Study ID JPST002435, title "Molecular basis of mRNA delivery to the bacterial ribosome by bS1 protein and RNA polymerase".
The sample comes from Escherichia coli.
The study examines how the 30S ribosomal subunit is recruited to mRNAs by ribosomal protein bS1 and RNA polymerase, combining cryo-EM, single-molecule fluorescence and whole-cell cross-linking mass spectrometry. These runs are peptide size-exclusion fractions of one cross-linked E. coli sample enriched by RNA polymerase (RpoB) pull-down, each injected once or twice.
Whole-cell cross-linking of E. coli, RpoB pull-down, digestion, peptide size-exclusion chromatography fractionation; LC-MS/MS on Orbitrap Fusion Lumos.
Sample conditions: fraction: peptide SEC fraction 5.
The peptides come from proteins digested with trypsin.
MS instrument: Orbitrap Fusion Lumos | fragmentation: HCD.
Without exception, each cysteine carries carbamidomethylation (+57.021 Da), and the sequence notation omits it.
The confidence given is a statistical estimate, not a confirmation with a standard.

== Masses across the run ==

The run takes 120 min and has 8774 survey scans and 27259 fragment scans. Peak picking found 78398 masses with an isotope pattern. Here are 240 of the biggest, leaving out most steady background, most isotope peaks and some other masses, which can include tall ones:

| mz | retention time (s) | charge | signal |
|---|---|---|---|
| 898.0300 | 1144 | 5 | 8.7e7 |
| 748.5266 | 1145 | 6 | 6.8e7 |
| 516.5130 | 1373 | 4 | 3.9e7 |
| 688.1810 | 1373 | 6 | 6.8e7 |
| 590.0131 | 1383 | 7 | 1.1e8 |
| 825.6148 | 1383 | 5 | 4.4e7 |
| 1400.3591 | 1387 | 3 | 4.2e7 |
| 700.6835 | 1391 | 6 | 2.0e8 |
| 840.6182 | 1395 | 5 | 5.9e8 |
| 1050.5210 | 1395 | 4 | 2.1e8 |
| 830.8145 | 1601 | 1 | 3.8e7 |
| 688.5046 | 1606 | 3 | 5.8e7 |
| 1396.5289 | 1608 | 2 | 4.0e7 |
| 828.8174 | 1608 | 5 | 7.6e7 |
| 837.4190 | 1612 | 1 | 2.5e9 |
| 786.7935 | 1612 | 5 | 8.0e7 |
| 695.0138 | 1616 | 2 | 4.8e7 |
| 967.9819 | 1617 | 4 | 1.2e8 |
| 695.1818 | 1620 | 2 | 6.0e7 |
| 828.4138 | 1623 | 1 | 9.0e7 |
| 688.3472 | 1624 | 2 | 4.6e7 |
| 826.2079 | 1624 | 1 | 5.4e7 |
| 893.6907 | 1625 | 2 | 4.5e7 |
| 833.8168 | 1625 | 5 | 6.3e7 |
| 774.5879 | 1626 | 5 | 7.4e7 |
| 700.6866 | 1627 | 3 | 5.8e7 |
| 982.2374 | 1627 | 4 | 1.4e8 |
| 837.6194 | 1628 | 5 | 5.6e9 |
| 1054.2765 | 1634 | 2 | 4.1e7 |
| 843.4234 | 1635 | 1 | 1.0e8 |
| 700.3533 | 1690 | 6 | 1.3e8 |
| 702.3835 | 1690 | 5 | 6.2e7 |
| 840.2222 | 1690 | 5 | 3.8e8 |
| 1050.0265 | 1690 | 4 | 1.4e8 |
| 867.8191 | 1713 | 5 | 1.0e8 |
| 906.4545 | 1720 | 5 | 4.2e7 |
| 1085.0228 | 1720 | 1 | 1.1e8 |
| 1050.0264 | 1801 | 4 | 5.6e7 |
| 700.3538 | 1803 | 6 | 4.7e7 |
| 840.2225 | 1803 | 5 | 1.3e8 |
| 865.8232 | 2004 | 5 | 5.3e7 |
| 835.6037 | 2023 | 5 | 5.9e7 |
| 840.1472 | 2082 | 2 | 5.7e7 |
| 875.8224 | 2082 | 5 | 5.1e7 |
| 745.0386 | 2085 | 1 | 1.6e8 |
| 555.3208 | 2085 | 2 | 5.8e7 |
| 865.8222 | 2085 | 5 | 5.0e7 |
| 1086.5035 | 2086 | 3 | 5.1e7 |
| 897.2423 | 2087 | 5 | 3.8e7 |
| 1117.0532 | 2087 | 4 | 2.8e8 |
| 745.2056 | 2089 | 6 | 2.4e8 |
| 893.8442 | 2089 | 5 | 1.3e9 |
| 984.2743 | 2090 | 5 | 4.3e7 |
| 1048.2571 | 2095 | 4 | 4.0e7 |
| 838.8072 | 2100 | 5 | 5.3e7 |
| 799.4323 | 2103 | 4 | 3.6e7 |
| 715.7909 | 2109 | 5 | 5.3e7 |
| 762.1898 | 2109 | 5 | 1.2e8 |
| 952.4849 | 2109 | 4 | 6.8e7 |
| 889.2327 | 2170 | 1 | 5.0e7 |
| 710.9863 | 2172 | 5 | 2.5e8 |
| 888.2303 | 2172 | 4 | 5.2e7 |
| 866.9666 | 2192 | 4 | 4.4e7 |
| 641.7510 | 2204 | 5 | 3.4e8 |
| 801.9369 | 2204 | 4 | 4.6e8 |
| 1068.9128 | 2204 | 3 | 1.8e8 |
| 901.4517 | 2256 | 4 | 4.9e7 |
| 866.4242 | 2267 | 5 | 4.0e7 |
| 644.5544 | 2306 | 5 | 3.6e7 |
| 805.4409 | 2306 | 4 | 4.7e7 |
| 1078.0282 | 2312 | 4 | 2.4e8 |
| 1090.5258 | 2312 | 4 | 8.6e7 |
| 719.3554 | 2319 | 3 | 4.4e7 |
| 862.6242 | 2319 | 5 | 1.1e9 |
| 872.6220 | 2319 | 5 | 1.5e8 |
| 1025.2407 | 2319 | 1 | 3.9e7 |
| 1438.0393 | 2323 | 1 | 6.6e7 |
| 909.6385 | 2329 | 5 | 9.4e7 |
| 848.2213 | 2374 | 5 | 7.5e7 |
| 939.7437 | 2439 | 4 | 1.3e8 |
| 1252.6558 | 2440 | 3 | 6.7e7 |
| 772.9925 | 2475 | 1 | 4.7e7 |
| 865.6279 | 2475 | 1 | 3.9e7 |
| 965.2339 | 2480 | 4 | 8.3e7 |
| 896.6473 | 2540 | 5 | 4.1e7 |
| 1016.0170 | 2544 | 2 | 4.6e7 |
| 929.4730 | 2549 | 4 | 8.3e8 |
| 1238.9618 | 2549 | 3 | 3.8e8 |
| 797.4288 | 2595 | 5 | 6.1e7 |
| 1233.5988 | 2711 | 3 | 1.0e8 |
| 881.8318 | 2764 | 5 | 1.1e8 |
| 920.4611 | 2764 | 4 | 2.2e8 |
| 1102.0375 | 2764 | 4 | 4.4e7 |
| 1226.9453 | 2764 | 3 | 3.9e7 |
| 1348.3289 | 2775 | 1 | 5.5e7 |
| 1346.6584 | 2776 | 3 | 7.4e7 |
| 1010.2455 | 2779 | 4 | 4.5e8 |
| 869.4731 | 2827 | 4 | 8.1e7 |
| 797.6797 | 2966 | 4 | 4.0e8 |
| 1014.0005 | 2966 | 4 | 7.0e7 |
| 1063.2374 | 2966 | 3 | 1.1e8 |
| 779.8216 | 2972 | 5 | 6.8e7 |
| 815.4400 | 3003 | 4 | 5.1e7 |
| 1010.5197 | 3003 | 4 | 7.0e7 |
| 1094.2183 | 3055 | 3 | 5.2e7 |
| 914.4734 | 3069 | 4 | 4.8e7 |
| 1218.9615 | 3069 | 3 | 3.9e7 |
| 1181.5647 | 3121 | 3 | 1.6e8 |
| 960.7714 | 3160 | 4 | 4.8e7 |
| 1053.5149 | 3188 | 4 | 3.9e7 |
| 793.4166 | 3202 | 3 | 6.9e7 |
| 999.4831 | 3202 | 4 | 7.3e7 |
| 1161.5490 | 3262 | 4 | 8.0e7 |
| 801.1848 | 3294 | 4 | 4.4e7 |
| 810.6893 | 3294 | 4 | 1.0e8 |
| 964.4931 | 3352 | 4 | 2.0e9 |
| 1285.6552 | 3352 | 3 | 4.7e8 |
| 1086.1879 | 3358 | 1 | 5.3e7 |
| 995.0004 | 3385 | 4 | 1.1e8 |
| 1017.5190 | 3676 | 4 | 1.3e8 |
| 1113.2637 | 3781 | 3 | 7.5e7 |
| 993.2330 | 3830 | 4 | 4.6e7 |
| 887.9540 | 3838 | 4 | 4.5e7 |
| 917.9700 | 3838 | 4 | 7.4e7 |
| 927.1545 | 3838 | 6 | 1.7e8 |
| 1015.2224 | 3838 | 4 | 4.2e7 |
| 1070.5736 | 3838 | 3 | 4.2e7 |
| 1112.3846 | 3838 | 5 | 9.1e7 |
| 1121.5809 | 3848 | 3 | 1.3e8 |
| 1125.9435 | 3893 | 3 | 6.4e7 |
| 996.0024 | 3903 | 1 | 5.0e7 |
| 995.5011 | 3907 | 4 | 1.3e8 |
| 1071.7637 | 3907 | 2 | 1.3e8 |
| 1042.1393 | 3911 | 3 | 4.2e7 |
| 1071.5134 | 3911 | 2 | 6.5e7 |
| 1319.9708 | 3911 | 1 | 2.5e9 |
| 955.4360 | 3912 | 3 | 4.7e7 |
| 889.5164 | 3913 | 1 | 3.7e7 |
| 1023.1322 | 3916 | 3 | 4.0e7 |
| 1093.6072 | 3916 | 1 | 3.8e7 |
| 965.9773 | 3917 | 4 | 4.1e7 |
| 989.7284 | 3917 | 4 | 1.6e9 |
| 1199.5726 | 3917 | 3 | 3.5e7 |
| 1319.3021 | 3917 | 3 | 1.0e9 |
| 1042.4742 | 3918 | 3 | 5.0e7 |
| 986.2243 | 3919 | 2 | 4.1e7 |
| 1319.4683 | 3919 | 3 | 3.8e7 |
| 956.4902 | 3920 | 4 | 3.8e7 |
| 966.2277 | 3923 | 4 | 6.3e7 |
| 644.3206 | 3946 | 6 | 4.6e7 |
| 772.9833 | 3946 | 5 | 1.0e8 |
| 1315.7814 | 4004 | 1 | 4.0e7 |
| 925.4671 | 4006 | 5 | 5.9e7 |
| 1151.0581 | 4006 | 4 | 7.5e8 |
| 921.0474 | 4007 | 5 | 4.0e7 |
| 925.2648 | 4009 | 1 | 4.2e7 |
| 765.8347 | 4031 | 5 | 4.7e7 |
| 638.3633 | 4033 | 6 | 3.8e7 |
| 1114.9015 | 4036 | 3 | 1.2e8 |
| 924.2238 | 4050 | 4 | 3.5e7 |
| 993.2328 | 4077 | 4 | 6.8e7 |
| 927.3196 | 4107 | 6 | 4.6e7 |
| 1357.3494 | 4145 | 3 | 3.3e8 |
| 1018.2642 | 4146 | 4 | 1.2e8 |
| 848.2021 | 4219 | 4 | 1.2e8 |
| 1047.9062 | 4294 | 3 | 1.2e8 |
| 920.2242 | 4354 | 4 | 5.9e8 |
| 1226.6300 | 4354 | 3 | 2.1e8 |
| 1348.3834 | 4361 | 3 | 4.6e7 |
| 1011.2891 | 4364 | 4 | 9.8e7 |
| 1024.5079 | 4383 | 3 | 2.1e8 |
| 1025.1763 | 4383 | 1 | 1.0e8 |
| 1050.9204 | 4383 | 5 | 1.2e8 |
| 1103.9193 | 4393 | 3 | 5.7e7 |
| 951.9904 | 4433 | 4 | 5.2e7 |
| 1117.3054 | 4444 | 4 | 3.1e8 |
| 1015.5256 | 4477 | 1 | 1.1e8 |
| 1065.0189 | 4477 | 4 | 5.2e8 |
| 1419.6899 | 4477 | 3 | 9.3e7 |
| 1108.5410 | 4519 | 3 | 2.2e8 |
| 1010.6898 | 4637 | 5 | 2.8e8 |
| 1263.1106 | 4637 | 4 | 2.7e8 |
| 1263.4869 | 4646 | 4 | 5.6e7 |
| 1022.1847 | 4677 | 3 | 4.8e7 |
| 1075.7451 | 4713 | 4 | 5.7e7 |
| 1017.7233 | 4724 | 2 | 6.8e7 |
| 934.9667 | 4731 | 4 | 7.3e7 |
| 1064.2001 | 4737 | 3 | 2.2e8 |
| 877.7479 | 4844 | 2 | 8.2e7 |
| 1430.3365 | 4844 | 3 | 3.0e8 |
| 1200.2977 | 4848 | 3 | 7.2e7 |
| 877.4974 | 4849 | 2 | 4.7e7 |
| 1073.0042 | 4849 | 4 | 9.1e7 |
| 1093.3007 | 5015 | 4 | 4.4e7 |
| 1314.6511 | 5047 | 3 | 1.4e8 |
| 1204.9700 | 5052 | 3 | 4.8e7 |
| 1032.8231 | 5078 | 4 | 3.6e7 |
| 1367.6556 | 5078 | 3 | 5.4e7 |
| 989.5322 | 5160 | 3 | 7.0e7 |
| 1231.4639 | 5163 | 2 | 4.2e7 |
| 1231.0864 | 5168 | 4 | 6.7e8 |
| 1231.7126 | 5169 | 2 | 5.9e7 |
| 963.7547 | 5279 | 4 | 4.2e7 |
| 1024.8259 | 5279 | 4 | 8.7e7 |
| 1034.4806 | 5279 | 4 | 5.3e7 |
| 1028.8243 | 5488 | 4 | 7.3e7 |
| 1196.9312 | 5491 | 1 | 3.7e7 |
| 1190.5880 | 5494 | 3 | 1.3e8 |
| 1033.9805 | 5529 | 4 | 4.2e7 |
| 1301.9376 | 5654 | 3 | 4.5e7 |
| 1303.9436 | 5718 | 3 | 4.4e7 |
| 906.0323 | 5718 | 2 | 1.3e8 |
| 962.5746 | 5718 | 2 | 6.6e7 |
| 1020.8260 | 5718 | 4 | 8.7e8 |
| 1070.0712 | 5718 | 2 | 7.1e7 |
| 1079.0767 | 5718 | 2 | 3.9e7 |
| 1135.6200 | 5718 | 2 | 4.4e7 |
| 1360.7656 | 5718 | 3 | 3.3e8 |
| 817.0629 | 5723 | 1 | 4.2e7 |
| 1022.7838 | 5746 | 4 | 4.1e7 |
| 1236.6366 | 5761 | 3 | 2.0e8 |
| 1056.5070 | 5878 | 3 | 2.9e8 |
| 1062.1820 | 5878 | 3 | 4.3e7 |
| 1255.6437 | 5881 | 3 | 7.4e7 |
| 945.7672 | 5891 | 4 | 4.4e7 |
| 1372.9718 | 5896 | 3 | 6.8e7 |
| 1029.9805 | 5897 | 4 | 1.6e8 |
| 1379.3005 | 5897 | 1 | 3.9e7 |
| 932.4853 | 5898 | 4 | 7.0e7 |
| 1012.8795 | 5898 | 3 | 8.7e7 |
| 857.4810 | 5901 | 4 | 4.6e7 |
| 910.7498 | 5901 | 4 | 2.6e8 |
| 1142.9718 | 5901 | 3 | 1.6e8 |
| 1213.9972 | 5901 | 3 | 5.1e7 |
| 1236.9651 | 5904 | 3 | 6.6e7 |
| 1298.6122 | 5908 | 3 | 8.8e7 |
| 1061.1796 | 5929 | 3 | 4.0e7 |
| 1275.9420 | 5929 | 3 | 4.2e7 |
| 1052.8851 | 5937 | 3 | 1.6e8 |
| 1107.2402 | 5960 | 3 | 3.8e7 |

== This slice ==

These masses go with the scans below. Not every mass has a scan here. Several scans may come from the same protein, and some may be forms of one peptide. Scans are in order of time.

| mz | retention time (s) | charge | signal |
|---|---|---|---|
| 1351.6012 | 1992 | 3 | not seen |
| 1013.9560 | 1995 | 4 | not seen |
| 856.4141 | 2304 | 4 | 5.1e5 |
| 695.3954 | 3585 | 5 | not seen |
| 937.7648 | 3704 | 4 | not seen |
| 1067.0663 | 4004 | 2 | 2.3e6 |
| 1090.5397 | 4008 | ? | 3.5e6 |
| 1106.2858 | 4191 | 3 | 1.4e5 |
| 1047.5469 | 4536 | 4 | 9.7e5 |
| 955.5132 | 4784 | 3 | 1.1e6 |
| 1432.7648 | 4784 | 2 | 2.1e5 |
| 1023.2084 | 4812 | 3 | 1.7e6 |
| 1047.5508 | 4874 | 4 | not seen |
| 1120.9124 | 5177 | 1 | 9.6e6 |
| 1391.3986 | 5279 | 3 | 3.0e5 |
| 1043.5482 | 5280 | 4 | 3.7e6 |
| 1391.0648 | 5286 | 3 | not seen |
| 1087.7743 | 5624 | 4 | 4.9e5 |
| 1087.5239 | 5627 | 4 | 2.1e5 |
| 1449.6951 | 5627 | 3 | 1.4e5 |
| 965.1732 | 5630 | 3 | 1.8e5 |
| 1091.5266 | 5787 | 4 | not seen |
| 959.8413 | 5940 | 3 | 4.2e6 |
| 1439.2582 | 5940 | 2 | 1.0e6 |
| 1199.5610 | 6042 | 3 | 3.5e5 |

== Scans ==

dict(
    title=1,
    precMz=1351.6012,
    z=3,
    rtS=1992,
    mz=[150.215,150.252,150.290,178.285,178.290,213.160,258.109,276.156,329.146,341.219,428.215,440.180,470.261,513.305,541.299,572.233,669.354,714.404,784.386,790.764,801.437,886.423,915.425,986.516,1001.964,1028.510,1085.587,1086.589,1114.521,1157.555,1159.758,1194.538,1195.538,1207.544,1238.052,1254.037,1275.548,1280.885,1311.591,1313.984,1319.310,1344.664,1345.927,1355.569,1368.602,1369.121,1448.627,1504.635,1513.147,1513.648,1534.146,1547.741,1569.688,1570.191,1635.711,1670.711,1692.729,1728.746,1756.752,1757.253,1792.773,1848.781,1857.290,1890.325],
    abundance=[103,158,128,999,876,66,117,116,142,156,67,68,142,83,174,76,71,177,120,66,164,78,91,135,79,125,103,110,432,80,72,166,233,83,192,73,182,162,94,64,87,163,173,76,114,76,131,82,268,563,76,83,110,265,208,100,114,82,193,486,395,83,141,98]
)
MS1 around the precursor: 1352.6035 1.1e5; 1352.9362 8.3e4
Proposed peptide: LVQEAGADMIECNFSCPQMTSHAMGSDVGQSPELVEK (confidence 0.99)
Peak identities: 1513.648 is y27^2+ isotope, 1757.253 is y32^2+ isotope, 1114.521 is y21^2+, 1513.147 is y27^2+, 1570.191 is y28^2+ isotope, 1756.752 is y32^2+, 1238.052 is y23^2+, 714.404 is y6, 541.299 is b5, 1345.927 is prec-NH3^3+, 1194.538 is y22^2+, 801.437 is y7, 1344.664 is y13, 1280.885 is y35^3+, 341.219 is b3, 329.146 is int QEA, 470.261 is b4, 986.516 is y9, 1448.627 is y26^2+, 1028.510 is b10, 784.386 is b8, 258.109 is int EAG, 276.156 is y2, 1692.729 is y30^2+, 1368.602 is y25^2+, 1569.688 is y28^2+, 1086.589 is y10 isotope, 1085.587 is y10, 1311.591 is y24^2+, 915.425 is b9, 513.305 is a5, 1504.635 is y27-NH3^2+, 1157.555 is b11, 1001.964 is y19^2+, 1534.146 is b28^2+, 1254.037 is b22^2+, 669.354 is b7, 428.215 is int VQEA, 213.160 is b2

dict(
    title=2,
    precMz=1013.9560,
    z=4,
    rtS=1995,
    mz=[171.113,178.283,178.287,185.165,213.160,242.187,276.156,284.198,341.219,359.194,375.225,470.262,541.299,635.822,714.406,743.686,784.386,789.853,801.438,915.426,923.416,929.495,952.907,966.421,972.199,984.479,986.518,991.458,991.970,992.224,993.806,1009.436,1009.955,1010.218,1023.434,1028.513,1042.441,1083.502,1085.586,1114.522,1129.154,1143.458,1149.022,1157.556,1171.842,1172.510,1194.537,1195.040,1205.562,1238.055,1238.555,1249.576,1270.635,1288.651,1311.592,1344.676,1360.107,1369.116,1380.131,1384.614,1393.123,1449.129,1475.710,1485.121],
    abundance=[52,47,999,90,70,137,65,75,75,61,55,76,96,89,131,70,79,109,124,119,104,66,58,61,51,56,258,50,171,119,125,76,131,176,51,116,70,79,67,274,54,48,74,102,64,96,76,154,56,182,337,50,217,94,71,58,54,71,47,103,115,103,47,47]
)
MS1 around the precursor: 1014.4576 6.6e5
The same neutral mass as scan 1, in a different charge state and at about the same time. Recurring here: scan 1's y7, y9, y10, y13, y21^2+, y22^2+, y23^2+ and y24^2+.
Proposed peptide: LVQEAGADMIECNFSCPQMTSHAMGSDVGQSPELVEK (confidence 0.99)
Peak identities: 1238.555 is y23^2+ isotope, 1114.522 is y21^2+, 986.518 is y9, 1238.055 is y23^2+, 1195.040 is y22^2+ isotope, 714.406 is y6, 801.438 is y7, 915.426 is b9, 1028.513 is b10, 1157.556 is b11, 541.299 is b5, 185.165 is a2, 784.386 is b8, 1194.537 is y22^2+, 470.262 is b4, 341.219 is b3, 1311.592 is y24^2+, 213.160 is b2, 1085.586 is y10, 929.495 is y8, 276.156 is y2, 1344.676 is y13, 375.225 is y3, 1360.107 is y25-NH3^2+, 1475.710 is y14

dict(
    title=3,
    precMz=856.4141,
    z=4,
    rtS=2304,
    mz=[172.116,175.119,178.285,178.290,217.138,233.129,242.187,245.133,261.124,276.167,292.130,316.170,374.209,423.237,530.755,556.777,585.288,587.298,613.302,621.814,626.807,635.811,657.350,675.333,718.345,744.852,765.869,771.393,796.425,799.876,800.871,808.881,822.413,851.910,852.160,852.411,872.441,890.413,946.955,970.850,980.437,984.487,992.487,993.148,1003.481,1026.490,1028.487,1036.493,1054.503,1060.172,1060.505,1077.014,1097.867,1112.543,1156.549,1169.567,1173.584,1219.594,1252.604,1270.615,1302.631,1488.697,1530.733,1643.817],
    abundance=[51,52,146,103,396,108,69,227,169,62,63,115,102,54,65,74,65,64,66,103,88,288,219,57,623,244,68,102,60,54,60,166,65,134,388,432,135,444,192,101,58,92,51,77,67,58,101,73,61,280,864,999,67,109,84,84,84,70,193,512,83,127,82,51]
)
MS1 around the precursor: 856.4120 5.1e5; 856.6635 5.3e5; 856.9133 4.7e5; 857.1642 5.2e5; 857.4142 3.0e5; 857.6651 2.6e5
Proposed peptide: MLAMVLHGMQGTPYIYQGEEIGMTNPHFTR (confidence 0.99)
Peak identities: 1077.014 is y18^2+, 1060.505 is y9, 718.345 is y18^3+, 1270.615 is b12, 890.413 is y15^2+, 852.411 is prec-NH3^4+ isotope, 217.138 is a2, 852.160 is prec-NH3^4+, 635.811 is b12^2+, 1060.172 is y28^3+, 744.852 is y13^2+, 245.133 is b2, 657.350 is y5, 1252.604 is b12-H2O, 946.955 is y16^2+, 261.124 is int PY, 808.881 is y14^2+, 872.441 is y7, 851.910 is prec-H2O^4+, 1488.697 is y13, 316.170 is b3, 1112.543 is b10, 233.129 is int PY-CO, 771.393 is y6, 374.209 is int PYI, 1028.487 is y17^2+, 984.487 is b9, 626.807 is b12-H2O^2+, 1169.567 is b11, 1173.584 is y10, 1302.631 is y11, 1530.733 is b14, 556.777 is b10^2+, 1036.493 is y27^3+, 765.869 is b14^2+, 1003.481 is y8, 1097.867 is y29^3+, 585.288 is b11^2+, 530.755 is y9^2+, 822.413 is b15^2+, 587.298 is y10^2+, 292.130 is int YQ, 276.167 is y2, 796.425 is b7, 675.333 is b13-H2O^2+, 799.876 is y14-H2O^2+, 423.237 is y3, 175.119 is y1, 1643.817 is b15

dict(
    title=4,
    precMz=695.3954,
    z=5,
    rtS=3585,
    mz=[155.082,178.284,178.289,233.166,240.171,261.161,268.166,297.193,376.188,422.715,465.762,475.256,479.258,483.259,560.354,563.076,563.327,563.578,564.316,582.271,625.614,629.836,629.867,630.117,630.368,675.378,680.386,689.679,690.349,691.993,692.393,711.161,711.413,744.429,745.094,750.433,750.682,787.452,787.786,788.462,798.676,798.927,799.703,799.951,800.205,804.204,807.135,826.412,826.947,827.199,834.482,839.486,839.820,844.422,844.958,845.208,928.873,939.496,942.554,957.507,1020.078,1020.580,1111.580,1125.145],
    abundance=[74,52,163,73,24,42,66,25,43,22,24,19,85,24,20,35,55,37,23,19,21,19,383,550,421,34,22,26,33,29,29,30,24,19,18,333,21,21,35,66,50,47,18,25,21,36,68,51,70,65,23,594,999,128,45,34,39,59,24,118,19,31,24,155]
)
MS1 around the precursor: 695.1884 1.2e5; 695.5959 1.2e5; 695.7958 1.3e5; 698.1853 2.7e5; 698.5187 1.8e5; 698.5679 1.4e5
Proposed peptide: FIDVGTGPGLPGIPLSIVRPEAHFTLLDSLGKR (confidence 0.90)
Peak identities: 839.820 is y23^3+ isotope, 839.486 is y23^3+, 750.433 is y20^3+, 1125.145 is y20^2+, 844.422 is b9, 957.507 is b10, 233.166 is a2, 807.135 is y22^3+, 268.166 is int PGL, 788.462 is y7, 939.496 is b10-H2O, 826.412 is b9-H2O, 376.188 is b3, 261.161 is b2, 675.378 is y6, 690.349 is b7, 1020.580 is y18^2+ isotope, 691.993 is prec-NH3^5+, 1111.580 is b12, 680.386 is y18^3+, 560.354 is y5, 475.256 is b4, 582.271 is int PEAHF, 1020.078 is y18^2+

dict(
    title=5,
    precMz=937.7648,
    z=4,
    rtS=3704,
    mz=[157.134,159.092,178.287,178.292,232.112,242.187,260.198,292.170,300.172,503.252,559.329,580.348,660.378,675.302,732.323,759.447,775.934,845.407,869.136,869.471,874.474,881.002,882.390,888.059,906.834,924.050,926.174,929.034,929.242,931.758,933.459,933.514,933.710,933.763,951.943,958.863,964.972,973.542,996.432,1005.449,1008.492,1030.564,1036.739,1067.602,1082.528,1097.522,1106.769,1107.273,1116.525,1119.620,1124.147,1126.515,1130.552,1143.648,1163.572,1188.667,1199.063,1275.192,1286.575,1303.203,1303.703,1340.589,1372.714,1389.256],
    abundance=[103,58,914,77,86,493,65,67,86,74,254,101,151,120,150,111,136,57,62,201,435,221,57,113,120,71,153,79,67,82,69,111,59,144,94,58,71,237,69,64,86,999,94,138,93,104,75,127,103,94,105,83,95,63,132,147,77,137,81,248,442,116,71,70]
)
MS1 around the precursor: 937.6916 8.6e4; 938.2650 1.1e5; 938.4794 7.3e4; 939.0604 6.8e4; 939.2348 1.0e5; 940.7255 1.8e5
Proposed peptide: KITLQN[Deamidated]GKLNVPENPIIPYIEGDGIGVDVTPAMLK (confidence 0.60); alternatively KITLQNGKLN[Deamidated]VPENPIIPYIEGDGIGVDVTPAMLK (confidence 0.10); alternatively KITLQNGKLNVPEN[Deamidated]PIIPYIEGDGIGVDVTPAMLK (confidence 0.10); alternatively KITLQ[Deamidated]NGKLNVPENPIIPYIEGDGIGVDVTPAMLK (confidence 0.05)
Positional isomers that this scan does not fully resolve.
Peak identities for the leading candidate: 1030.564 is y10, 242.187 is b2, 1303.703 is b24^2+ isotope, 874.474 is y8, 559.329 is y5, 1303.203 is b24^2+, 973.542 is y9, 881.002 is b16^2+, 660.378 is y6, 1188.667 is b21^2+, 933.763 is prec-NH3^4+ isotope, 1067.602 is b19^2+, 775.934 is b14^2+, 675.302 is int PYIEGD, 906.834 is b25^3+, 759.447 is y7, 933.514 is prec-NH3^4+, 1124.147 is b20^2+, 929.034 is b17-NH3^2+, 503.252 is int PYIE, 1372.714 is y14, 260.198 is y2, 1143.648 is y11, 869.136 is b24^3+, 958.863 is b27^3+

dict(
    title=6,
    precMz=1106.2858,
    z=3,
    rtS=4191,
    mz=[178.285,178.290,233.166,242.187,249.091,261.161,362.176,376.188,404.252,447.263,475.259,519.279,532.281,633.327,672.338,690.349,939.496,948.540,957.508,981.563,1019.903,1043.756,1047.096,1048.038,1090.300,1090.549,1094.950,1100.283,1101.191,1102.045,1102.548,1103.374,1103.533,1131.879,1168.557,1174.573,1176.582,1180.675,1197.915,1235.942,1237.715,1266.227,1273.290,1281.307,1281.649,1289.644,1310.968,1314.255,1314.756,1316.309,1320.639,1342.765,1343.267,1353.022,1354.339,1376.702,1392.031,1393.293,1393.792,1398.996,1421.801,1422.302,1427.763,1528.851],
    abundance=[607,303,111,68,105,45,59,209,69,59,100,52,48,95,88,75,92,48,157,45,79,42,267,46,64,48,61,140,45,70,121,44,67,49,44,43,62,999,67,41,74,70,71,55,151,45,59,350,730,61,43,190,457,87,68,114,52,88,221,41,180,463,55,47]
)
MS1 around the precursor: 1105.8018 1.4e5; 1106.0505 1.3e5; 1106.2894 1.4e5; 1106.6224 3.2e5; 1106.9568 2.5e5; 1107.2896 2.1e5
Compared with scan 4, this peptide measures about 156.11 Da lighter. Shared peaks include that scan's b2, b3, b4, b7 and b10. Shifted by that mass, divided by the ion's charge: scan 4's y5 to 404.252 (y4 here), y6 to 519.279 (y5 here), y20^2+ to 1047.096 (y19^2+ here).
Proposed peptide: FIDVGTGPGLPGIPLSIVRPEAHFTLLDSLGK (confidence 0.90)
Peak identities: 1180.675 is y22^2+, 1314.756 is y25^2+ isotope, 1422.302 is y28^2+ isotope, 1343.267 is y26^2+ isotope, 1314.255 is y25^2+, 1047.096 is y19^2+, 1393.792 is y27^2+ isotope, 376.188 is b3, 1342.765 is y26^2+, 1421.801 is y28^2+, 957.508 is b10, 1100.283 is prec-H2O^3+, 233.166 is a2, 475.259 is b4, 633.327 is b6, 939.496 is b10-H2O, 672.338 is b7-H2O, 1393.293 is y27^2+, 690.349 is b7, 404.252 is y4, 447.263 is a4, 1427.763 is y13, 519.279 is y5, 532.281 is b5, 1528.851 is y30^2+, 261.161 is b2

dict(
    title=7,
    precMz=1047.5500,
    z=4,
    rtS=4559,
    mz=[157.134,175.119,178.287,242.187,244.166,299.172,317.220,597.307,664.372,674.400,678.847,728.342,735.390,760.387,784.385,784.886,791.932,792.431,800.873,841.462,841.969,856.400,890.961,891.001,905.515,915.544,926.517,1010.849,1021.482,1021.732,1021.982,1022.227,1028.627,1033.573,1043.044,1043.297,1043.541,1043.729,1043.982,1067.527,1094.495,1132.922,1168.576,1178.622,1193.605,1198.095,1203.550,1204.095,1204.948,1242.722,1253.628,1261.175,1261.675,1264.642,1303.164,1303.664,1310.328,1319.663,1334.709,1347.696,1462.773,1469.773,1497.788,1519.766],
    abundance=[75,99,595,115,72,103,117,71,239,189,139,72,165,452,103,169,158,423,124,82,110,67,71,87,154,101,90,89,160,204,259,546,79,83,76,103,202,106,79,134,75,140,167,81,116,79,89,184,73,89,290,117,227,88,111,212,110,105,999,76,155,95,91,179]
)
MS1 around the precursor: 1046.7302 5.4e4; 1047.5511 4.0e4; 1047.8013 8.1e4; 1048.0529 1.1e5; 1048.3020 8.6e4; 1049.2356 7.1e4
Proposed peptide: AIEMAGIEKDQIGLIVVATTSATHAFPSAACQIQSM[Oxidation]LGIK (confidence 0.90)
Peak identities: 1334.709 is b26^2+, 760.387 is y14^2+, 792.431 is y7, 1253.628 is y24^2+, 664.372 is y6, 1261.675 is b25^2+ isotope, 1303.664 is y25^2+ isotope, 1043.541 is prec-NH3^4+ isotope, 1204.095 is y23^2+, 1519.766 is y14, 1168.576 is y22^2+, 735.390 is b14^2+, 791.932 is b15^2+, 905.515 is y8, 678.847 is b13^2+, 1067.527 is y20^2+, 1261.175 is b25^2+, 317.220 is y3, 1193.605 is y10, 242.187 is y2-H2O, 1303.164 is y25^2+, 841.969 is b16^2+ isotope, 299.172 is int QIG, 1043.297 is prec-NH3^4+, 1469.773 is b14, 1497.788 is b30^2+, 926.517 is b18^2+, 1264.642 is y11, 891.001 is b17^2+, 1033.573 is y9, 841.462 is b16^2+, 1043.044 is prec-H2O^4+, 1347.696 is b39^3+, 157.134 is a2, 597.307 is y10^2+

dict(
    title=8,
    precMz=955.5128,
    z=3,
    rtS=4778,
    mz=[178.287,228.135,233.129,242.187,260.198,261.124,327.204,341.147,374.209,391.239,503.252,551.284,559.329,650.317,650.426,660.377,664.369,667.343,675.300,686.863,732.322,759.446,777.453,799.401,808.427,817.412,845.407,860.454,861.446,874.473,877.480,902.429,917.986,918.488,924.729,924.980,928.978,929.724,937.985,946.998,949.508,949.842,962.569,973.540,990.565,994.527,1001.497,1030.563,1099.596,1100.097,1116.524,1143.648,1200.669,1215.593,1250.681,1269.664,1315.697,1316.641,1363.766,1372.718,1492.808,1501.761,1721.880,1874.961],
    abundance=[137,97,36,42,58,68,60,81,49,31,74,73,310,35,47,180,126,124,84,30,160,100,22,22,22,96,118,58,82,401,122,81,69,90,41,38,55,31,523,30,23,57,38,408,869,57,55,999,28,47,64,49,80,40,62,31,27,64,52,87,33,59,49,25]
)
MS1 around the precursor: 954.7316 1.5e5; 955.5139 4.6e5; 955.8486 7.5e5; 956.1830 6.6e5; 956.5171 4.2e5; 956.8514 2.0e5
Proposed peptide: LNVPENPIIPYIEGDGIGVDVTPAMLK (confidence 0.99)
Peak identities: 1030.563 is y10, 990.565 is b9, 937.985 is y18^2+, 973.540 is y9, 874.473 is y8, 559.329 is y5, 660.377 is y6, 664.369 is int PENPII, 667.343 is b6, 877.480 is b8, 759.446 is y7, 228.135 is b2, 1372.718 is y14, 675.300 is int PYIEGD, 341.147 is int PEN, 1200.669 is y12, 503.252 is int PYIE, 551.284 is int PENPI, 261.124 is int PY, 1250.681 is b11, 327.204 is b3, 1501.761 is y15, 860.454 is b8-NH3, 260.198 is y2, 994.527 is y19^2+, 949.842 is prec-NH3^3+, 928.978 is y18-H2O^2+, 1363.766 is b12, 374.209 is y3-NH3, 1143.648 is y11, 1721.880 is b16, 1100.097 is y21^2+ isotope, 242.187 is y2-H2O, 962.569 is a9, 233.129 is int PY-CO, 650.317 is b6-NH3, 1492.808 is b13, 1269.664 is y24^2+, 391.239 is y3, 686.863 is y14^2+, 1099.596 is y21^2+, 1315.697 is y13, 1874.961 is y18, 949.508 is prec-H2O^3+

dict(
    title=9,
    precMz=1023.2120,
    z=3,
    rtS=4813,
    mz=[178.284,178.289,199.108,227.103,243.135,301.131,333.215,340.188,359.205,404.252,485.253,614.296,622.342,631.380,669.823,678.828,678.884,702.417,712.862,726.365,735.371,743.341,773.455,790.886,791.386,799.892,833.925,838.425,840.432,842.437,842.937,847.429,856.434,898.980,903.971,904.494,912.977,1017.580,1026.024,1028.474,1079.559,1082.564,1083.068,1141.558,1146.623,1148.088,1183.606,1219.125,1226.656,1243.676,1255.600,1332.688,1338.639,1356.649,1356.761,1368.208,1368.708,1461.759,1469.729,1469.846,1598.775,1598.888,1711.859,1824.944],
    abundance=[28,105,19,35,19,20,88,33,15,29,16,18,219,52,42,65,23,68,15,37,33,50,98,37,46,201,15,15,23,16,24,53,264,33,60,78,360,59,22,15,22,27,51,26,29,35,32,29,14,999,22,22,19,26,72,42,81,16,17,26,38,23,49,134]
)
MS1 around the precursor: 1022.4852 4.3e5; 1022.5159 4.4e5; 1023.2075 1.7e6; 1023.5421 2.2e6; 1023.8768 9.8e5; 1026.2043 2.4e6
Proposed peptide: YHALEEPTSLNTLELLPELMAANIASVK (confidence 0.99)
Peak identities: 1243.676 is y12, 912.977 is b16^2+, 856.434 is b15^2+, 622.342 is y12^2+, 799.892 is b14^2+, 1824.944 is b16, 773.455 is y8, 333.215 is y3, 1368.708 is b25^2+ isotope, 904.494 is y9, 1356.761 is y13, 702.417 is y7, 678.828 is b12^2+, 903.971 is b16-H2O^2+, 1017.580 is y10, 847.429 is b15-H2O^2+, 631.380 is y6, 1083.068 is b19^2+ isotope, 743.341 is b6, 1711.859 is b15, 791.386 is b14-NH3^2+, 1368.208 is b25^2+, 669.823 is b12-H2O^2+, 1598.775 is b14, 726.365 is b13-H2O^2+, 790.886 is b14-H2O^2+, 227.103 is int EP, 1148.088 is b20^2+, 340.188 is int LPE, 735.371 is b13^2+, 1183.606 is b21^2+, 404.252 is y4, 1146.623 is y11, 1219.125 is b22^2+, 1082.564 is b19^2+, 1356.649 is b12, 1469.846 is y14, 1141.558 is b10, 678.884 is y13^2+, 1598.888 is y15, 1026.024 is b18^2+, 1332.688 is b24^2+, 1255.600 is b11, 301.131 is b2, 199.108 is int PT, 1338.639 is b12-H2O, 243.135 is int LE, 614.296 is b5, 1469.729 is b13, 485.253 is b4, 1028.474 is b9, 1226.656 is y12-NH3

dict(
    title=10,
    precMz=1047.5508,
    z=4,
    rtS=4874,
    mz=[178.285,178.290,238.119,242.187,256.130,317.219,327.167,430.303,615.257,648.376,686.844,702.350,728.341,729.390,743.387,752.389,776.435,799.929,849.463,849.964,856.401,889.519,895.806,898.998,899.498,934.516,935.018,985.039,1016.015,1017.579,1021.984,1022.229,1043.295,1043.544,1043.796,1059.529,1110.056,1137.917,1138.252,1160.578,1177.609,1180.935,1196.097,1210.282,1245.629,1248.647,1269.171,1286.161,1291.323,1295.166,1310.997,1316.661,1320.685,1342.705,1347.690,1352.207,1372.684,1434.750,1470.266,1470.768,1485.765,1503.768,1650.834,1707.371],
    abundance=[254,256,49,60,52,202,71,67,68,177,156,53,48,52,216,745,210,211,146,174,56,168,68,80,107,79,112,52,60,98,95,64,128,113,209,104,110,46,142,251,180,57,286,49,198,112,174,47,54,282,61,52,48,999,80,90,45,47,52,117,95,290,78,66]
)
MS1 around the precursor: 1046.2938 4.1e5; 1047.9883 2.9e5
Proposed peptide: AIEM[Oxidation]AGIEKDQIGLIVVATTSATHAFPSAACQIQSMLGIK (confidence 0.99)
Peak identities: 1342.705 is b26^2+, 752.389 is y14^2+, 1503.768 is y14, 1196.097 is y23^2+, 1295.166 is y25^2+, 1160.578 is y22^2+, 743.387 is b14^2+, 799.929 is b15^2+, 776.435 is y7, 1043.796 is prec-NH3^4+ 2nd isotope, 317.219 is y3, 1245.629 is y24^2+, 1177.609 is y10, 648.376 is y6, 1269.171 is b25^2+, 849.964 is b16^2+ isotope, 889.519 is y8, 686.844 is b13^2+, 849.463 is b16^2+, 1138.252 is b33^3+ isotope, 1043.295 is prec-NH3^4+, 1470.768 is b29^2+ isotope, 1043.544 is prec-NH3^4+ isotope, 935.018 is b18^2+ isotope, 1248.647 is y11, 1110.056 is y21^2+, 899.498 is b17^2+ isotope, 1059.529 is y20^2+, 1017.579 is y9, 1485.765 is b14, 898.998 is b17^2+, 1347.690 is b39^3+, 934.516 is b18^2+, 1650.834 is y15, 327.167 is int PSAA, 615.257 is int PSAACQ, 430.303 is y4, 1016.015 is y19^2+, 242.187 is y2-H2O, 702.350 is b7, 1470.266 is b29^2+, 256.130 is int PSA, 985.039 is b19^2+, 238.119 is int PSA-H2O, 1286.161 is y25-H2O^2+, 1434.750 is b28^2+, 1137.917 is b33^3+, 1372.684 is b13

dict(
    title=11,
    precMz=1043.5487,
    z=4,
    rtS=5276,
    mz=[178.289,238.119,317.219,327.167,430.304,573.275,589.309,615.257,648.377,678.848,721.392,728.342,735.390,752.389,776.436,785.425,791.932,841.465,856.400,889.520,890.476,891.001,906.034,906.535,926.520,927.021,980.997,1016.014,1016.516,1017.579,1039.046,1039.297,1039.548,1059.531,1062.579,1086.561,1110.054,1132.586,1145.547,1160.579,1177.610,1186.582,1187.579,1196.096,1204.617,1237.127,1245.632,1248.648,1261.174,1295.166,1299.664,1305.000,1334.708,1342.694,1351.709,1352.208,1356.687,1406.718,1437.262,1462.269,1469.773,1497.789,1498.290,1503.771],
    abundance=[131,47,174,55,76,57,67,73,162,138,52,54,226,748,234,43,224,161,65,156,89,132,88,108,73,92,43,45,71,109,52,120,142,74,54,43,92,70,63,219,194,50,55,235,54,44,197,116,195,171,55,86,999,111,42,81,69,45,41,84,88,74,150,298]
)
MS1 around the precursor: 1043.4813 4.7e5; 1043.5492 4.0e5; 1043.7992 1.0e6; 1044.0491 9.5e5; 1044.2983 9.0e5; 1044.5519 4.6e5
Relative to scan 7, this peptide measures about 16.01 Da lighter. Shared peaks include scan 7's b15^2+, b16^2+, b17^2+, b18^2+, b25^2+, b26^2+, b30^2+ and y3. Moved by the same mass: scan 7's y6 to 648.377, y7 to 776.436, y8 to 889.520, y9 to 1017.579, y10 to 1177.610.
Proposed peptide: AIEMAGIEKDQIGLIVVATTSATHAFPSAACQIQSMLGIK (confidence 0.99)
Peak identities: 1334.708 is b26^2+, 752.389 is y14^2+, 1503.771 is y14, 1196.096 is y23^2+, 776.436 is y7, 735.390 is b14^2+, 791.932 is b15^2+, 1160.579 is y22^2+, 1245.632 is y24^2+, 1261.174 is b25^2+, 1177.610 is y10, 317.219 is y3, 1295.166 is y25^2+, 648.377 is y6, 841.465 is b16^2+, 889.520 is y8, 1498.290 is b30^2+ isotope, 1039.548 is prec-NH3^4+ isotope, 678.848 is b13^2+, 891.001 is b17^2+, 1039.297 is prec-NH3^4+, 1248.648 is y11, 1342.694 is y26-H2O^2+, 1017.579 is y9, 927.021 is b18^2+ isotope, 1110.054 is y21^2+, 1469.773 is b14, 1462.269 is b29^2+, 1352.208 is y26^2+ isotope, 430.304 is y4, 1497.789 is b30^2+, 1059.531 is y20^2+, 615.257 is int PSAACQ, 926.520 is b18^2+, 1016.516 is y19^2+ isotope, 1132.586 is b33^3+, 1356.687 is b13, 589.309 is y10^2+, 573.275 is b6, 1187.579 is y23-NH3^2+, 327.167 is int PSAA, 1299.664 is b12, 1062.579 is b21-NH3^2+, 1039.046 is prec-H2O^4+, 1186.582 is b11, 1406.718 is y13, 1016.014 is y19^2+, 1237.127 is y24-NH3^2+, 1351.709 is y26^2+

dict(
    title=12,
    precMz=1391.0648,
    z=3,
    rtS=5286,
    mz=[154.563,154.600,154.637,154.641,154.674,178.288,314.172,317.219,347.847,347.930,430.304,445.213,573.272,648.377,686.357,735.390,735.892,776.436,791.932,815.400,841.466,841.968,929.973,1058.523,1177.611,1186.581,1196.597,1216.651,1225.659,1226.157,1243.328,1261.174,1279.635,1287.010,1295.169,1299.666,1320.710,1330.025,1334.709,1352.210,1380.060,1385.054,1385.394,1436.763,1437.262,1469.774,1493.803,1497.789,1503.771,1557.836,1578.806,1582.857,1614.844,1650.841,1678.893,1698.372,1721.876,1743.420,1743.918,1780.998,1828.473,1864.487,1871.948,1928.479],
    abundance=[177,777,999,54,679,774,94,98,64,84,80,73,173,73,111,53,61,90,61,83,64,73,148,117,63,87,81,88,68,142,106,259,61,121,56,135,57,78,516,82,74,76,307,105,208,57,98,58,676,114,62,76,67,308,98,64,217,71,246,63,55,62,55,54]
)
The same neutral mass as scan 11, at another charge and at about the same time. Shared peaks include that scan's b30^2+, y3, y4, y6, y7, y10, y14 and y25^2+.
Proposed peptide: AIEMAGIEKDQIGLIVVATTSATHAFPSAACQIQSMLGIK (confidence 0.99)
Peak identities: 1503.771 is y14, 1334.709 is b26^2+, 1650.841 is y15, 1385.394 is prec-NH3^3+, 1261.174 is b25^2+, 1743.918 is y33^2+ isotope, 1721.876 is y16, 1437.262 is y28^2+ isotope, 573.272 is b6, 929.973 is y17^2+, 1226.157 is b24^2+ isotope, 1299.666 is b12, 1058.523 is b10, 686.357 is b7, 1436.763 is y28^2+, 1678.893 is y32^2+, 317.219 is y3, 314.172 is b3, 776.436 is y7, 1216.651 is b24-H2O^2+, 1186.581 is b11, 815.400 is b8, 430.304 is y4, 1385.054 is prec-H2O^3+, 1582.857 is b15, 445.213 is b4, 648.377 is y6, 841.968 is b16^2+ isotope, 1743.420 is y33^2+, 1225.659 is b24^2+, 1614.844 is y31^2+, 1698.372 is b33^2+, 841.466 is b16^2+, 1780.998 is b17, 1177.611 is y10, 791.932 is b15^2+, 735.892 is b14^2+ isotope, 1497.789 is b30^2+, 1469.774 is b14, 1295.169 is y25^2+, 1828.473 is y35^2+, 735.390 is b14^2+

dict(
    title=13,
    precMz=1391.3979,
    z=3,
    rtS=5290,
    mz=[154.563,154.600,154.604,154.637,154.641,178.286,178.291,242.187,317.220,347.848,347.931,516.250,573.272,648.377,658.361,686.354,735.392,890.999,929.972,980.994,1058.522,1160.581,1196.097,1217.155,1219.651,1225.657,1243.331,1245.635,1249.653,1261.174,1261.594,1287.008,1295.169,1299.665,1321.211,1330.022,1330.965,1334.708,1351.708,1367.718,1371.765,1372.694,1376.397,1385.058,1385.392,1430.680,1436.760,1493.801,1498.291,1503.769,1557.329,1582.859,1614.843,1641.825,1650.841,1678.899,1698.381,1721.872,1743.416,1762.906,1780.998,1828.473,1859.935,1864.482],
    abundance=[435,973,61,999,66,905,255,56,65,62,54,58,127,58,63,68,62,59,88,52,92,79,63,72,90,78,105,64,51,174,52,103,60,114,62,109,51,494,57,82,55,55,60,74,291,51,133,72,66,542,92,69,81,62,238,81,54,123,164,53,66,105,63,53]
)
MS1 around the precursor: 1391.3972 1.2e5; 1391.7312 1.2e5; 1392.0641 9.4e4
Proposed peptide: AIEMAGIEKDQIGLIVVATTSATHAFPSAACQIQSMLGIK isolated at M+1 (confidence 0.99)
Peak identities: 1503.769 is y14, 1334.708 is b26^2+, 1385.392 is prec-NH3^3+, 1650.841 is y15, 1261.174 is b25^2+, 1743.416 is y33^2+, 1436.760 is y28^2+, 573.272 is b6, 1721.872 is y16, 1299.665 is b12, 1828.473 is y35^2+, 1557.329 is y30^2+, 1058.522 is b10, 929.972 is y17^2+, 1614.843 is y31^2+, 1678.899 is y32^2+, 1160.581 is y22^2+, 1225.657 is b24^2+, 1385.058 is prec-H2O^3+, 1217.155 is b24-NH3^2+, 1582.859 is b15, 686.354 is b7, 1780.998 is b17, 317.220 is y3, 1245.635 is y24^2+, 1196.097 is y23^2+, 658.361 is a7, 1641.825 is b32^2+, 735.392 is b14^2+, 1295.169 is y25^2+, 890.999 is b17^2+, 648.377 is y6, 516.250 is b5, 1351.708 is y26^2+, 242.187 is y2-H2O, 1698.381 is b33^2+

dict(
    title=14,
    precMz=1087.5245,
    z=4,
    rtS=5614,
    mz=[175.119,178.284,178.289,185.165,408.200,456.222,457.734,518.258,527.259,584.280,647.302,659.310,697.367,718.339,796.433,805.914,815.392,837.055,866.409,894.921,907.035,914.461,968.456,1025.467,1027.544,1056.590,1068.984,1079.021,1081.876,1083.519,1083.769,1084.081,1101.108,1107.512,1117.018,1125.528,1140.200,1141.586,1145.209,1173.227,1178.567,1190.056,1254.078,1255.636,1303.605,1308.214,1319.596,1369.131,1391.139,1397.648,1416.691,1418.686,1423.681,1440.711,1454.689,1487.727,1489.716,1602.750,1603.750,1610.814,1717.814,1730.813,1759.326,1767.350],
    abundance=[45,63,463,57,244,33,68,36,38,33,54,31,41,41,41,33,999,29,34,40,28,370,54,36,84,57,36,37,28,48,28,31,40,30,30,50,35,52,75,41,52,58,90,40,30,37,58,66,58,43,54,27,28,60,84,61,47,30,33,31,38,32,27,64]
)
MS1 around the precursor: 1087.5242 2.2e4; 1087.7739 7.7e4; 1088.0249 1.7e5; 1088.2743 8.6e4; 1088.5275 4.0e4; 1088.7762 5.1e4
Proposed peptide: IVEDMASGLSHYLADQGFDSLQEMVGLANNNIVPAEDLDR (confidence 0.99)
Peak identities: 815.392 is y7, 914.461 is y8, 408.200 is y7^2+, 1254.078 is b23^2+, 1027.544 is y9, 457.734 is y8^2+, 1369.131 is b25^2+, 1487.727 is b14, 1440.711 is y13, 1319.596 is b24^2+, 185.165 is a2, 1416.691 is b13, 647.302 is y5, 1141.586 is y10, 1125.528 is b21^2+, 1489.716 is b28^2+, 175.119 is y1, 1397.648 is b26^2+, 718.339 is y6, 1255.636 is y11, 1068.984 is b20^2+, 1025.467 is b19^2+, 518.258 is y4, 805.914 is y15^2+, 456.222 is int NNNI, 1603.750 is b30^2+, 1730.813 is b16, 659.310 is b6, 1610.814 is y15, 1117.018 is b21-NH3^2+, 1602.750 is b15, 1303.605 is b12, 1423.681 is y13-NH3

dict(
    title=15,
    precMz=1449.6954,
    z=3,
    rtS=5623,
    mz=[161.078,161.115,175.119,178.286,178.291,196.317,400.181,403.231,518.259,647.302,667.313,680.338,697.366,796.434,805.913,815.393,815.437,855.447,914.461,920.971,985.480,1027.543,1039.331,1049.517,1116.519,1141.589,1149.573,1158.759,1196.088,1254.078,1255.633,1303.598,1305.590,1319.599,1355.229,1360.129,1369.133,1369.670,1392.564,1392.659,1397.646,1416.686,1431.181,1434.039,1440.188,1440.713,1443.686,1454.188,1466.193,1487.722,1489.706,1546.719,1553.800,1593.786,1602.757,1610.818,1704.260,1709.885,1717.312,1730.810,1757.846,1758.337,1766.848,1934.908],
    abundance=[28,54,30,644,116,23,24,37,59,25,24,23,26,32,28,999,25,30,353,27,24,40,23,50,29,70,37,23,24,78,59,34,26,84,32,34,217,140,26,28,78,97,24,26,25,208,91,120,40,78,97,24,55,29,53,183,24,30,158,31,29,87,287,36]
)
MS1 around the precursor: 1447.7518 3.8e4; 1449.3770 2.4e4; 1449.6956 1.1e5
Same neutral mass as scan 14, at another charge and at about the same time. The peaks in common include that scan's y7, y8, y9, y10, y11, y13, y15 and y15^2+.
Proposed peptide: IVEDMASGLSHYLADQGFDSLQEMVGLANNNIVPAEDLDR (confidence 0.99)
Peak identities: 815.393 is y7, 914.461 is y8, 1766.848 is b33^2+, 1369.133 is b25^2+, 1440.713 is y13, 1610.818 is y15, 1717.312 is b32^2+, 1369.670 is y12, 1454.188 is b27^2+, 1489.706 is b28^2+, 1416.686 is b13, 1443.686 is prec-H2O^3+, 1758.337 is b33-NH3^2+, 1319.599 is b24^2+, 1254.078 is b23^2+, 1487.722 is b14, 1397.646 is b26^2+, 1141.589 is y10, 518.259 is y4, 1255.633 is y11, 1553.800 is y14, 1602.757 is b15, 1049.517 is y19^2+, 1027.543 is y9, 1466.193 is y27^2+, 403.231 is y3, 1149.573 is y21^2+, 1934.908 is b18, 1303.598 is b12, 1360.129 is b25-H2O^2+, 1730.810 is b16, 1709.885 is y16, 855.447 is y16^2+, 175.119 is y1, 1757.846 is b33-H2O^2+, 1116.519 is b21-H2O^2+, 1593.786 is y15-NH3, 805.913 is y15^2+, 920.971 is y17^2+, 647.302 is y5, 985.480 is y18^2+, 1546.719 is b29^2+

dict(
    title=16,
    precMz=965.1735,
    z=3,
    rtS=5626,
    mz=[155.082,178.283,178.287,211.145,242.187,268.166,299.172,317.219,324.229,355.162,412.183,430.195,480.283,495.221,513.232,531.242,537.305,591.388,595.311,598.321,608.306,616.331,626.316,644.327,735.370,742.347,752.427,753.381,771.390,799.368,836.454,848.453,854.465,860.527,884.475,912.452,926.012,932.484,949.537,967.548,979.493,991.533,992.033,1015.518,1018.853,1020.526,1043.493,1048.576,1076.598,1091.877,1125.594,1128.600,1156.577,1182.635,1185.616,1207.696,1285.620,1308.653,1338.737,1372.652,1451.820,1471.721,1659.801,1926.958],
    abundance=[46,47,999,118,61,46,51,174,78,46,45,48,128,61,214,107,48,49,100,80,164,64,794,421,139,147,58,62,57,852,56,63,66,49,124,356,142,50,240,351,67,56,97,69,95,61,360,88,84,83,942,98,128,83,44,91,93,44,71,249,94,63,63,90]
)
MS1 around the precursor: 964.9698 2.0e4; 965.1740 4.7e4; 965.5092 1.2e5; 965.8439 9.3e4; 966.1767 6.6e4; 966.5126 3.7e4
Proposed peptide: AATEGTIPLIPGISTVSELMLGM[Oxidation]DYGLK (confidence 0.99)
Peak identities: 1125.594 is y21^2+, 799.368 is y7, 626.316 is b7-H2O, 644.327 is b7, 1043.493 is y9, 912.452 is y8, 967.548 is b10, 1372.652 is y12, 949.537 is b10-H2O, 513.232 is b6-H2O, 317.219 is y3, 742.347 is y6, 735.370 is y7-CH4SO, 1156.577 is y10, 480.283 is y4, 211.145 is int IP, 531.242 is b6, 595.311 is y5, 1285.620 is y11, 1926.958 is y18, 324.229 is int IPL, 979.493 is y9-CH4SO, 854.465 is b9, 616.331 is a7, 1659.801 is y15, 1471.721 is y13, 848.453 is y8-CH4SO, 242.187 is y2-H2O, 1020.526 is y19^2+, 836.454 is b9-H2O, 591.388 is int PLIPGI, 430.195 is b5, 268.166 is int IPG, 155.082 is int PG, 355.162 is b4-H2O, 412.183 is b5-H2O, 1308.653 is y12-CH4SO

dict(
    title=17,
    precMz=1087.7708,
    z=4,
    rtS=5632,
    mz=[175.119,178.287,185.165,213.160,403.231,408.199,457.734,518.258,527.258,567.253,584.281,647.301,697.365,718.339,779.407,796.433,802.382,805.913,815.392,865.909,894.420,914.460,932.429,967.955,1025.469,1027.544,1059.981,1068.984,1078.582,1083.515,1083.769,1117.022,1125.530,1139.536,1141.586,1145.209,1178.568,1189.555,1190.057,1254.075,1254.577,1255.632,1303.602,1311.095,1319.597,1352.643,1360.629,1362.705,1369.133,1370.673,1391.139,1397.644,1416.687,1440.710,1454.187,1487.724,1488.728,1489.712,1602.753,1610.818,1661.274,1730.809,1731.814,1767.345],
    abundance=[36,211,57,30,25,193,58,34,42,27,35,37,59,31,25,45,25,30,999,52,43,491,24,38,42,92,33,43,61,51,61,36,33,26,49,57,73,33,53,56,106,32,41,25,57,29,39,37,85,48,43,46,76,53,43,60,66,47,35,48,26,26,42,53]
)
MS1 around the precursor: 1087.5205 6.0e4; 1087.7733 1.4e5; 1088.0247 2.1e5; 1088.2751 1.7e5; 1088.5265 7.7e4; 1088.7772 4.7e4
Proposed peptide: IVEDMASGLSHYLADQGFDSLQEMVGLANNNIVPAEDLDR isolated at M+1 (confidence 0.90)
Peak identities: 815.392 is y7, 914.460 is y8, 408.199 is y7^2+, 1254.577 is b23^2+ isotope, 1027.544 is y9, 1369.133 is b25^2+, 1416.687 is b13, 1488.728 is b14 isotope, 1487.724 is b14, 457.734 is y8^2+, 1319.597 is b24^2+, 185.165 is a2, 1254.075 is b23^2+, 1190.057 is b22^2+ isotope, 1440.710 is y13, 865.909 is b16^2+, 1141.586 is y10, 1610.818 is y15, 1489.712 is b28^2+, 1397.644 is b26^2+, 1068.984 is b20^2+, 1454.187 is b27^2+, 894.420 is b17^2+, 1025.469 is b19^2+, 1731.814 is b16 isotope, 1303.602 is b12, 1360.629 is b25-NH3^2+, 967.955 is b18^2+, 647.301 is y5, 175.119 is y1, 1117.022 is b21-NH3^2+, 1602.753 is b15, 518.258 is y4, 1059.981 is b20-H2O^2+, 1189.555 is b22^2+, 1125.530 is b21^2+, 1255.632 is y11, 718.339 is y6, 805.913 is y15^2+, 213.160 is b2, 1352.643 is y12-NH3, 1730.809 is b16, 1311.095 is b24-NH3^2+, 403.231 is y3

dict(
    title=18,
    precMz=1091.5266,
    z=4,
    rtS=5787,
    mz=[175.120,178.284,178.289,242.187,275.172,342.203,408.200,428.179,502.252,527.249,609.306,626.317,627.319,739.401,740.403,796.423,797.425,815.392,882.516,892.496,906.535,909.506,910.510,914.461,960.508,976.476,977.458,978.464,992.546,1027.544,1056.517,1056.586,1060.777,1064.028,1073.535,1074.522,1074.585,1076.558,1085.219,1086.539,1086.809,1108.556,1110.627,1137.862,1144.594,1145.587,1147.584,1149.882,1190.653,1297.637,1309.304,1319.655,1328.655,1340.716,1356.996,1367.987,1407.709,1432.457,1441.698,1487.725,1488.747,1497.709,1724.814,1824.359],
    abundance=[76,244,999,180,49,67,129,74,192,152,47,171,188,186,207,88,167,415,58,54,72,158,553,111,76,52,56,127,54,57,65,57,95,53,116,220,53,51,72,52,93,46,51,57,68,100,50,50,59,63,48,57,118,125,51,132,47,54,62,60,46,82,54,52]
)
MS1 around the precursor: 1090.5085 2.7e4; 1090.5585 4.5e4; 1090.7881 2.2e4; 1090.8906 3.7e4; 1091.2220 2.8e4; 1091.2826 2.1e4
Against scan 14, this peptide measures about 16.01 Da heavier. Shared peaks include that scan's b14, y1, y7, y7^2+, y8 and y9. Moved by the same mass, divided by the ion's charge: that scan's b28^2+ to 1497.709.
Proposed peptide: IVEDMASGLSHYLADQGFDSLQEM[Oxidation]VGLANNNIVPAEDLDR (confidence 0.50); alternatively IVEDM[Oxidation]ASGLSHYLADQGFDSLQEMVGLANNNIVPAEDLDR (confidence 0.10)
Positional isomers that this scan does not fully resolve.
Peak identities for the leading candidate: 815.392 is y7, 408.200 is y7^2+, 914.461 is y8, 1497.709 is b28^2+, 175.120 is y1, 342.203 is b3, 1487.725 is b14, 1027.544 is y9, 1149.882 is y31^3+

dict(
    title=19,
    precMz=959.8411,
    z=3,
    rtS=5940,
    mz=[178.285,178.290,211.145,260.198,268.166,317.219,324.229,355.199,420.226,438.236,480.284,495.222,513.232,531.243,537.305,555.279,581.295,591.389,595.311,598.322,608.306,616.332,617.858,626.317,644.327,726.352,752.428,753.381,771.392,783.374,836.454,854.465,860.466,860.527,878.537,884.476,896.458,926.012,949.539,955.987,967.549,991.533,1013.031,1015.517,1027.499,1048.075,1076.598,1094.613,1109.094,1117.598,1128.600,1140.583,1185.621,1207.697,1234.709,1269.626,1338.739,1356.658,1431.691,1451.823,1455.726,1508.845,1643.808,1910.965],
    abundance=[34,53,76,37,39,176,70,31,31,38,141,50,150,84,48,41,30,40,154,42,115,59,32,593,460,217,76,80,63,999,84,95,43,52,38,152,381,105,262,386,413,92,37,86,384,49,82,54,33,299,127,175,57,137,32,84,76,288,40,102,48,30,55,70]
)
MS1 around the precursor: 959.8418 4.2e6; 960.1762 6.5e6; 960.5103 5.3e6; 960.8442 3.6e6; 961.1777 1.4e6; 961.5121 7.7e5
Against scan 16, this peptide measures about 16.00 Da lighter. The peaks in common include scan 16's b6, b7, b9, b10, y3, y4 and y5. Shifted by that mass: scan 16's y6 to 726.352, y7 to 783.374, y8 to 896.458, y9 to 1027.499, y10 to 1140.583.
Proposed peptide: AATEGTIPLIPGISTVSELMLGMDYGLK (confidence 0.99)
Peak identities: 783.374 is y7, 626.317 is b7-H2O, 644.327 is b7, 967.549 is b10, 955.987 is y18^2+, 1027.499 is y9, 896.458 is y8, 1117.598 is y21^2+, 1356.658 is y12, 949.539 is b10-H2O, 726.352 is y6, 317.219 is y3, 1140.583 is y10, 595.311 is y5, 513.232 is b6-H2O, 480.284 is y4, 854.465 is b9, 531.243 is b6, 836.454 is b9-H2O, 1269.626 is y11, 211.145 is int IP, 324.229 is int IPL, 1910.965 is y18, 616.332 is a7, 1643.808 is y15, 1455.726 is y13, 591.389 is int PLIPGI, 268.166 is int IPG, 260.198 is y2, 1109.094 is y21-NH3^2+, 1234.709 is b13, 355.199 is int PGIS

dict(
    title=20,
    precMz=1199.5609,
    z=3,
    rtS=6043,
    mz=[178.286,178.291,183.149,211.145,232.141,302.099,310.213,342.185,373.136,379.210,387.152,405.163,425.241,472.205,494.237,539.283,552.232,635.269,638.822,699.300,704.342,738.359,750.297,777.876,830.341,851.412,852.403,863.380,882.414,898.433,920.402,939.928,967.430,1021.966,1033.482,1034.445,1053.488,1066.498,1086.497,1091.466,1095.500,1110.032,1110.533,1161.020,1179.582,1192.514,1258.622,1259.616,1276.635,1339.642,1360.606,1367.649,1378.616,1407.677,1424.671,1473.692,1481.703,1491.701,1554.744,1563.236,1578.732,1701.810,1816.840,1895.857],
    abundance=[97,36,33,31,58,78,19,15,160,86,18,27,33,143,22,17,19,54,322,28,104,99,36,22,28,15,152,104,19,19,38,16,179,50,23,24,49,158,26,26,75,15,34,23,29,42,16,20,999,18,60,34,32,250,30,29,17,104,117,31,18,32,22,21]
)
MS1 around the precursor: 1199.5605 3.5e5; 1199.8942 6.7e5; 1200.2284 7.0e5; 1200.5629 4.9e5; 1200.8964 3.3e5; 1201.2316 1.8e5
Proposed peptide: DDAAVYDLGNGTSVISTTDFFMPIVDNPFDFGR (confidence 0.99)
Peak identities: 1276.635 is y11, 638.822 is y11^2+, 1407.677 is y12, 967.430 is y8, 373.136 is b4, 1066.498 is y9, 852.403 is y7, 472.205 is b5, 1554.744 is y13, 704.342 is y12^2+, 1491.701 is b15, 863.380 is b8, 738.359 is y6, 379.210 is y3, 302.099 is b3, 1360.606 is b14-H2O, 232.141 is y2, 635.269 is b6, 1053.488 is y18^2+, 1192.514 is b12, 920.402 is b9, 750.297 is b7, 1110.533 is y19^2+ isotope, 1367.649 is y25^2+, 183.149 is int PI-CO, 425.241 is int PIVD, 1378.616 is b14, 1701.810 is y14, 211.145 is int PI, 1563.236 is y28^2+, 1473.692 is b15-H2O, 1179.582 is y10, 405.163 is int STTD, 1091.466 is b11, 1034.445 is b10, 1816.840 is y15, 777.876 is y13^2+, 494.237 is y4, 1895.857 is b19, 1259.616 is y11-NH3, 310.213 is int PIV, 1578.732 is b16, 539.283 is int PIVDN, 1481.703 is y27^2+, 1258.622 is y11-H2O, 342.185 is int MPI, 851.412 is y14^2+, 1110.032 is y19^2+

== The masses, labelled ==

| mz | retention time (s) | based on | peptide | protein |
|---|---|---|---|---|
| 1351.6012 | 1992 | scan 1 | LVQEAGADMIECNFSCPQMTSHAMGSDVGQSPELVEK | preA |
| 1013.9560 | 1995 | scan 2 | LVQEAGADMIECNFSCPQMTSHAMGSDVGQSPELVEK | preA |
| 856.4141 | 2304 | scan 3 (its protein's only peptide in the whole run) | MLAMVLHGMQGTPYIYQGEEIGMTNPHFTR | treC (rests on one peptide) |
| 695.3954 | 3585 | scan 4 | FIDVGTGPGLPGIPLSIVRPEAHFTLLDSLGKR | rsmG |
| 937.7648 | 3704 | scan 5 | KITLQN[Deamidated]GKLNVPENPIIPYIEGDGIGVDVTPAMLK (site uncertain) | icd |
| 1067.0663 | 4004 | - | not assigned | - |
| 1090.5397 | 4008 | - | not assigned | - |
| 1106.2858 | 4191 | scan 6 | FIDVGTGPGLPGIPLSIVRPEAHFTLLDSLGK | rsmG |
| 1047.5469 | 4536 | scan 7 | AIEMAGIEKDQIGLIVVATTSATHAFPSAACQIQSM[Oxidation]LGIK | fabH |
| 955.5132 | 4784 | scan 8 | LNVPENPIIPYIEGDGIGVDVTPAMLK | icd |
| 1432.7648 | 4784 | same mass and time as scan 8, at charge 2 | LNVPENPIIPYIEGDGIGVDVTPAMLK | icd |
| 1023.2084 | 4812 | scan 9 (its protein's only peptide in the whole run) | YHALEEPTSLNTLELLPELMAANIASVK | ubiU (rests on one peptide) |
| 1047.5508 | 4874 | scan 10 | AIEM[Oxidation]AGIEKDQIGLIVVATTSATHAFPSAACQIQSMLGIK | fabH |
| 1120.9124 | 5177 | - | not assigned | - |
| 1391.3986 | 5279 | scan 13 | AIEMAGIEKDQIGLIVVATTSATHAFPSAACQIQSMLGIK isolated at M+1 | fabH |
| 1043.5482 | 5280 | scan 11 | AIEMAGIEKDQIGLIVVATTSATHAFPSAACQIQSMLGIK | fabH |
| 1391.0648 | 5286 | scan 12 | AIEMAGIEKDQIGLIVVATTSATHAFPSAACQIQSMLGIK | fabH |
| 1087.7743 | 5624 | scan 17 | IVEDMASGLSHYLADQGFDSLQEMVGLANNNIVPAEDLDR isolated at M+1 | preA |
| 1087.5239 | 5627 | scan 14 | IVEDMASGLSHYLADQGFDSLQEMVGLANNNIVPAEDLDR | preA |
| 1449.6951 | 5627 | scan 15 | IVEDMASGLSHYLADQGFDSLQEMVGLANNNIVPAEDLDR | preA |
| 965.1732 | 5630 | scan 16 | AATEGTIPLIPGISTVSELMLGM[Oxidation]DYGLK | eda |
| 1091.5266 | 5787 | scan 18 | IVEDMASGLSHYLADQGFDSLQEM[Oxidation]VGLANNNIVPAEDLDR (uncertain) | preA, if the peptide is right |
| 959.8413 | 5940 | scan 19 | AATEGTIPLIPGISTVSELMLGMDYGLK | eda |
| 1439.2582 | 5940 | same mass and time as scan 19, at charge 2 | AATEGTIPLIPGISTVSELMLGMDYGLK | eda |
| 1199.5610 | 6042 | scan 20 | DDAAVYDLGNGTSVISTTDFFMPIVDNPFDFGR | selD |

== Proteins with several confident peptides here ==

- Scans 1, 2, 14, 15 and 17: 2 peptides of NAD-dependent dihydropyrimidine dehydrogenase subunit PreA (preA, Q8X643). These scans cover residues 122-158 and 292-331 of its 411 residues. Scan 18 may belong here too.
- Scans 4 and 6: 2 peptides of Ribosomal RNA small subunit methyltransferase G (rsmG, P0A6U7). These scans cover residues 69-101 of its 207 residues.
- Scans 5 and 8: 2 peptides of Isocitrate dehydrogenase [NADP] (icd, P08200). These scans cover residues 13-47 of its 416 residues.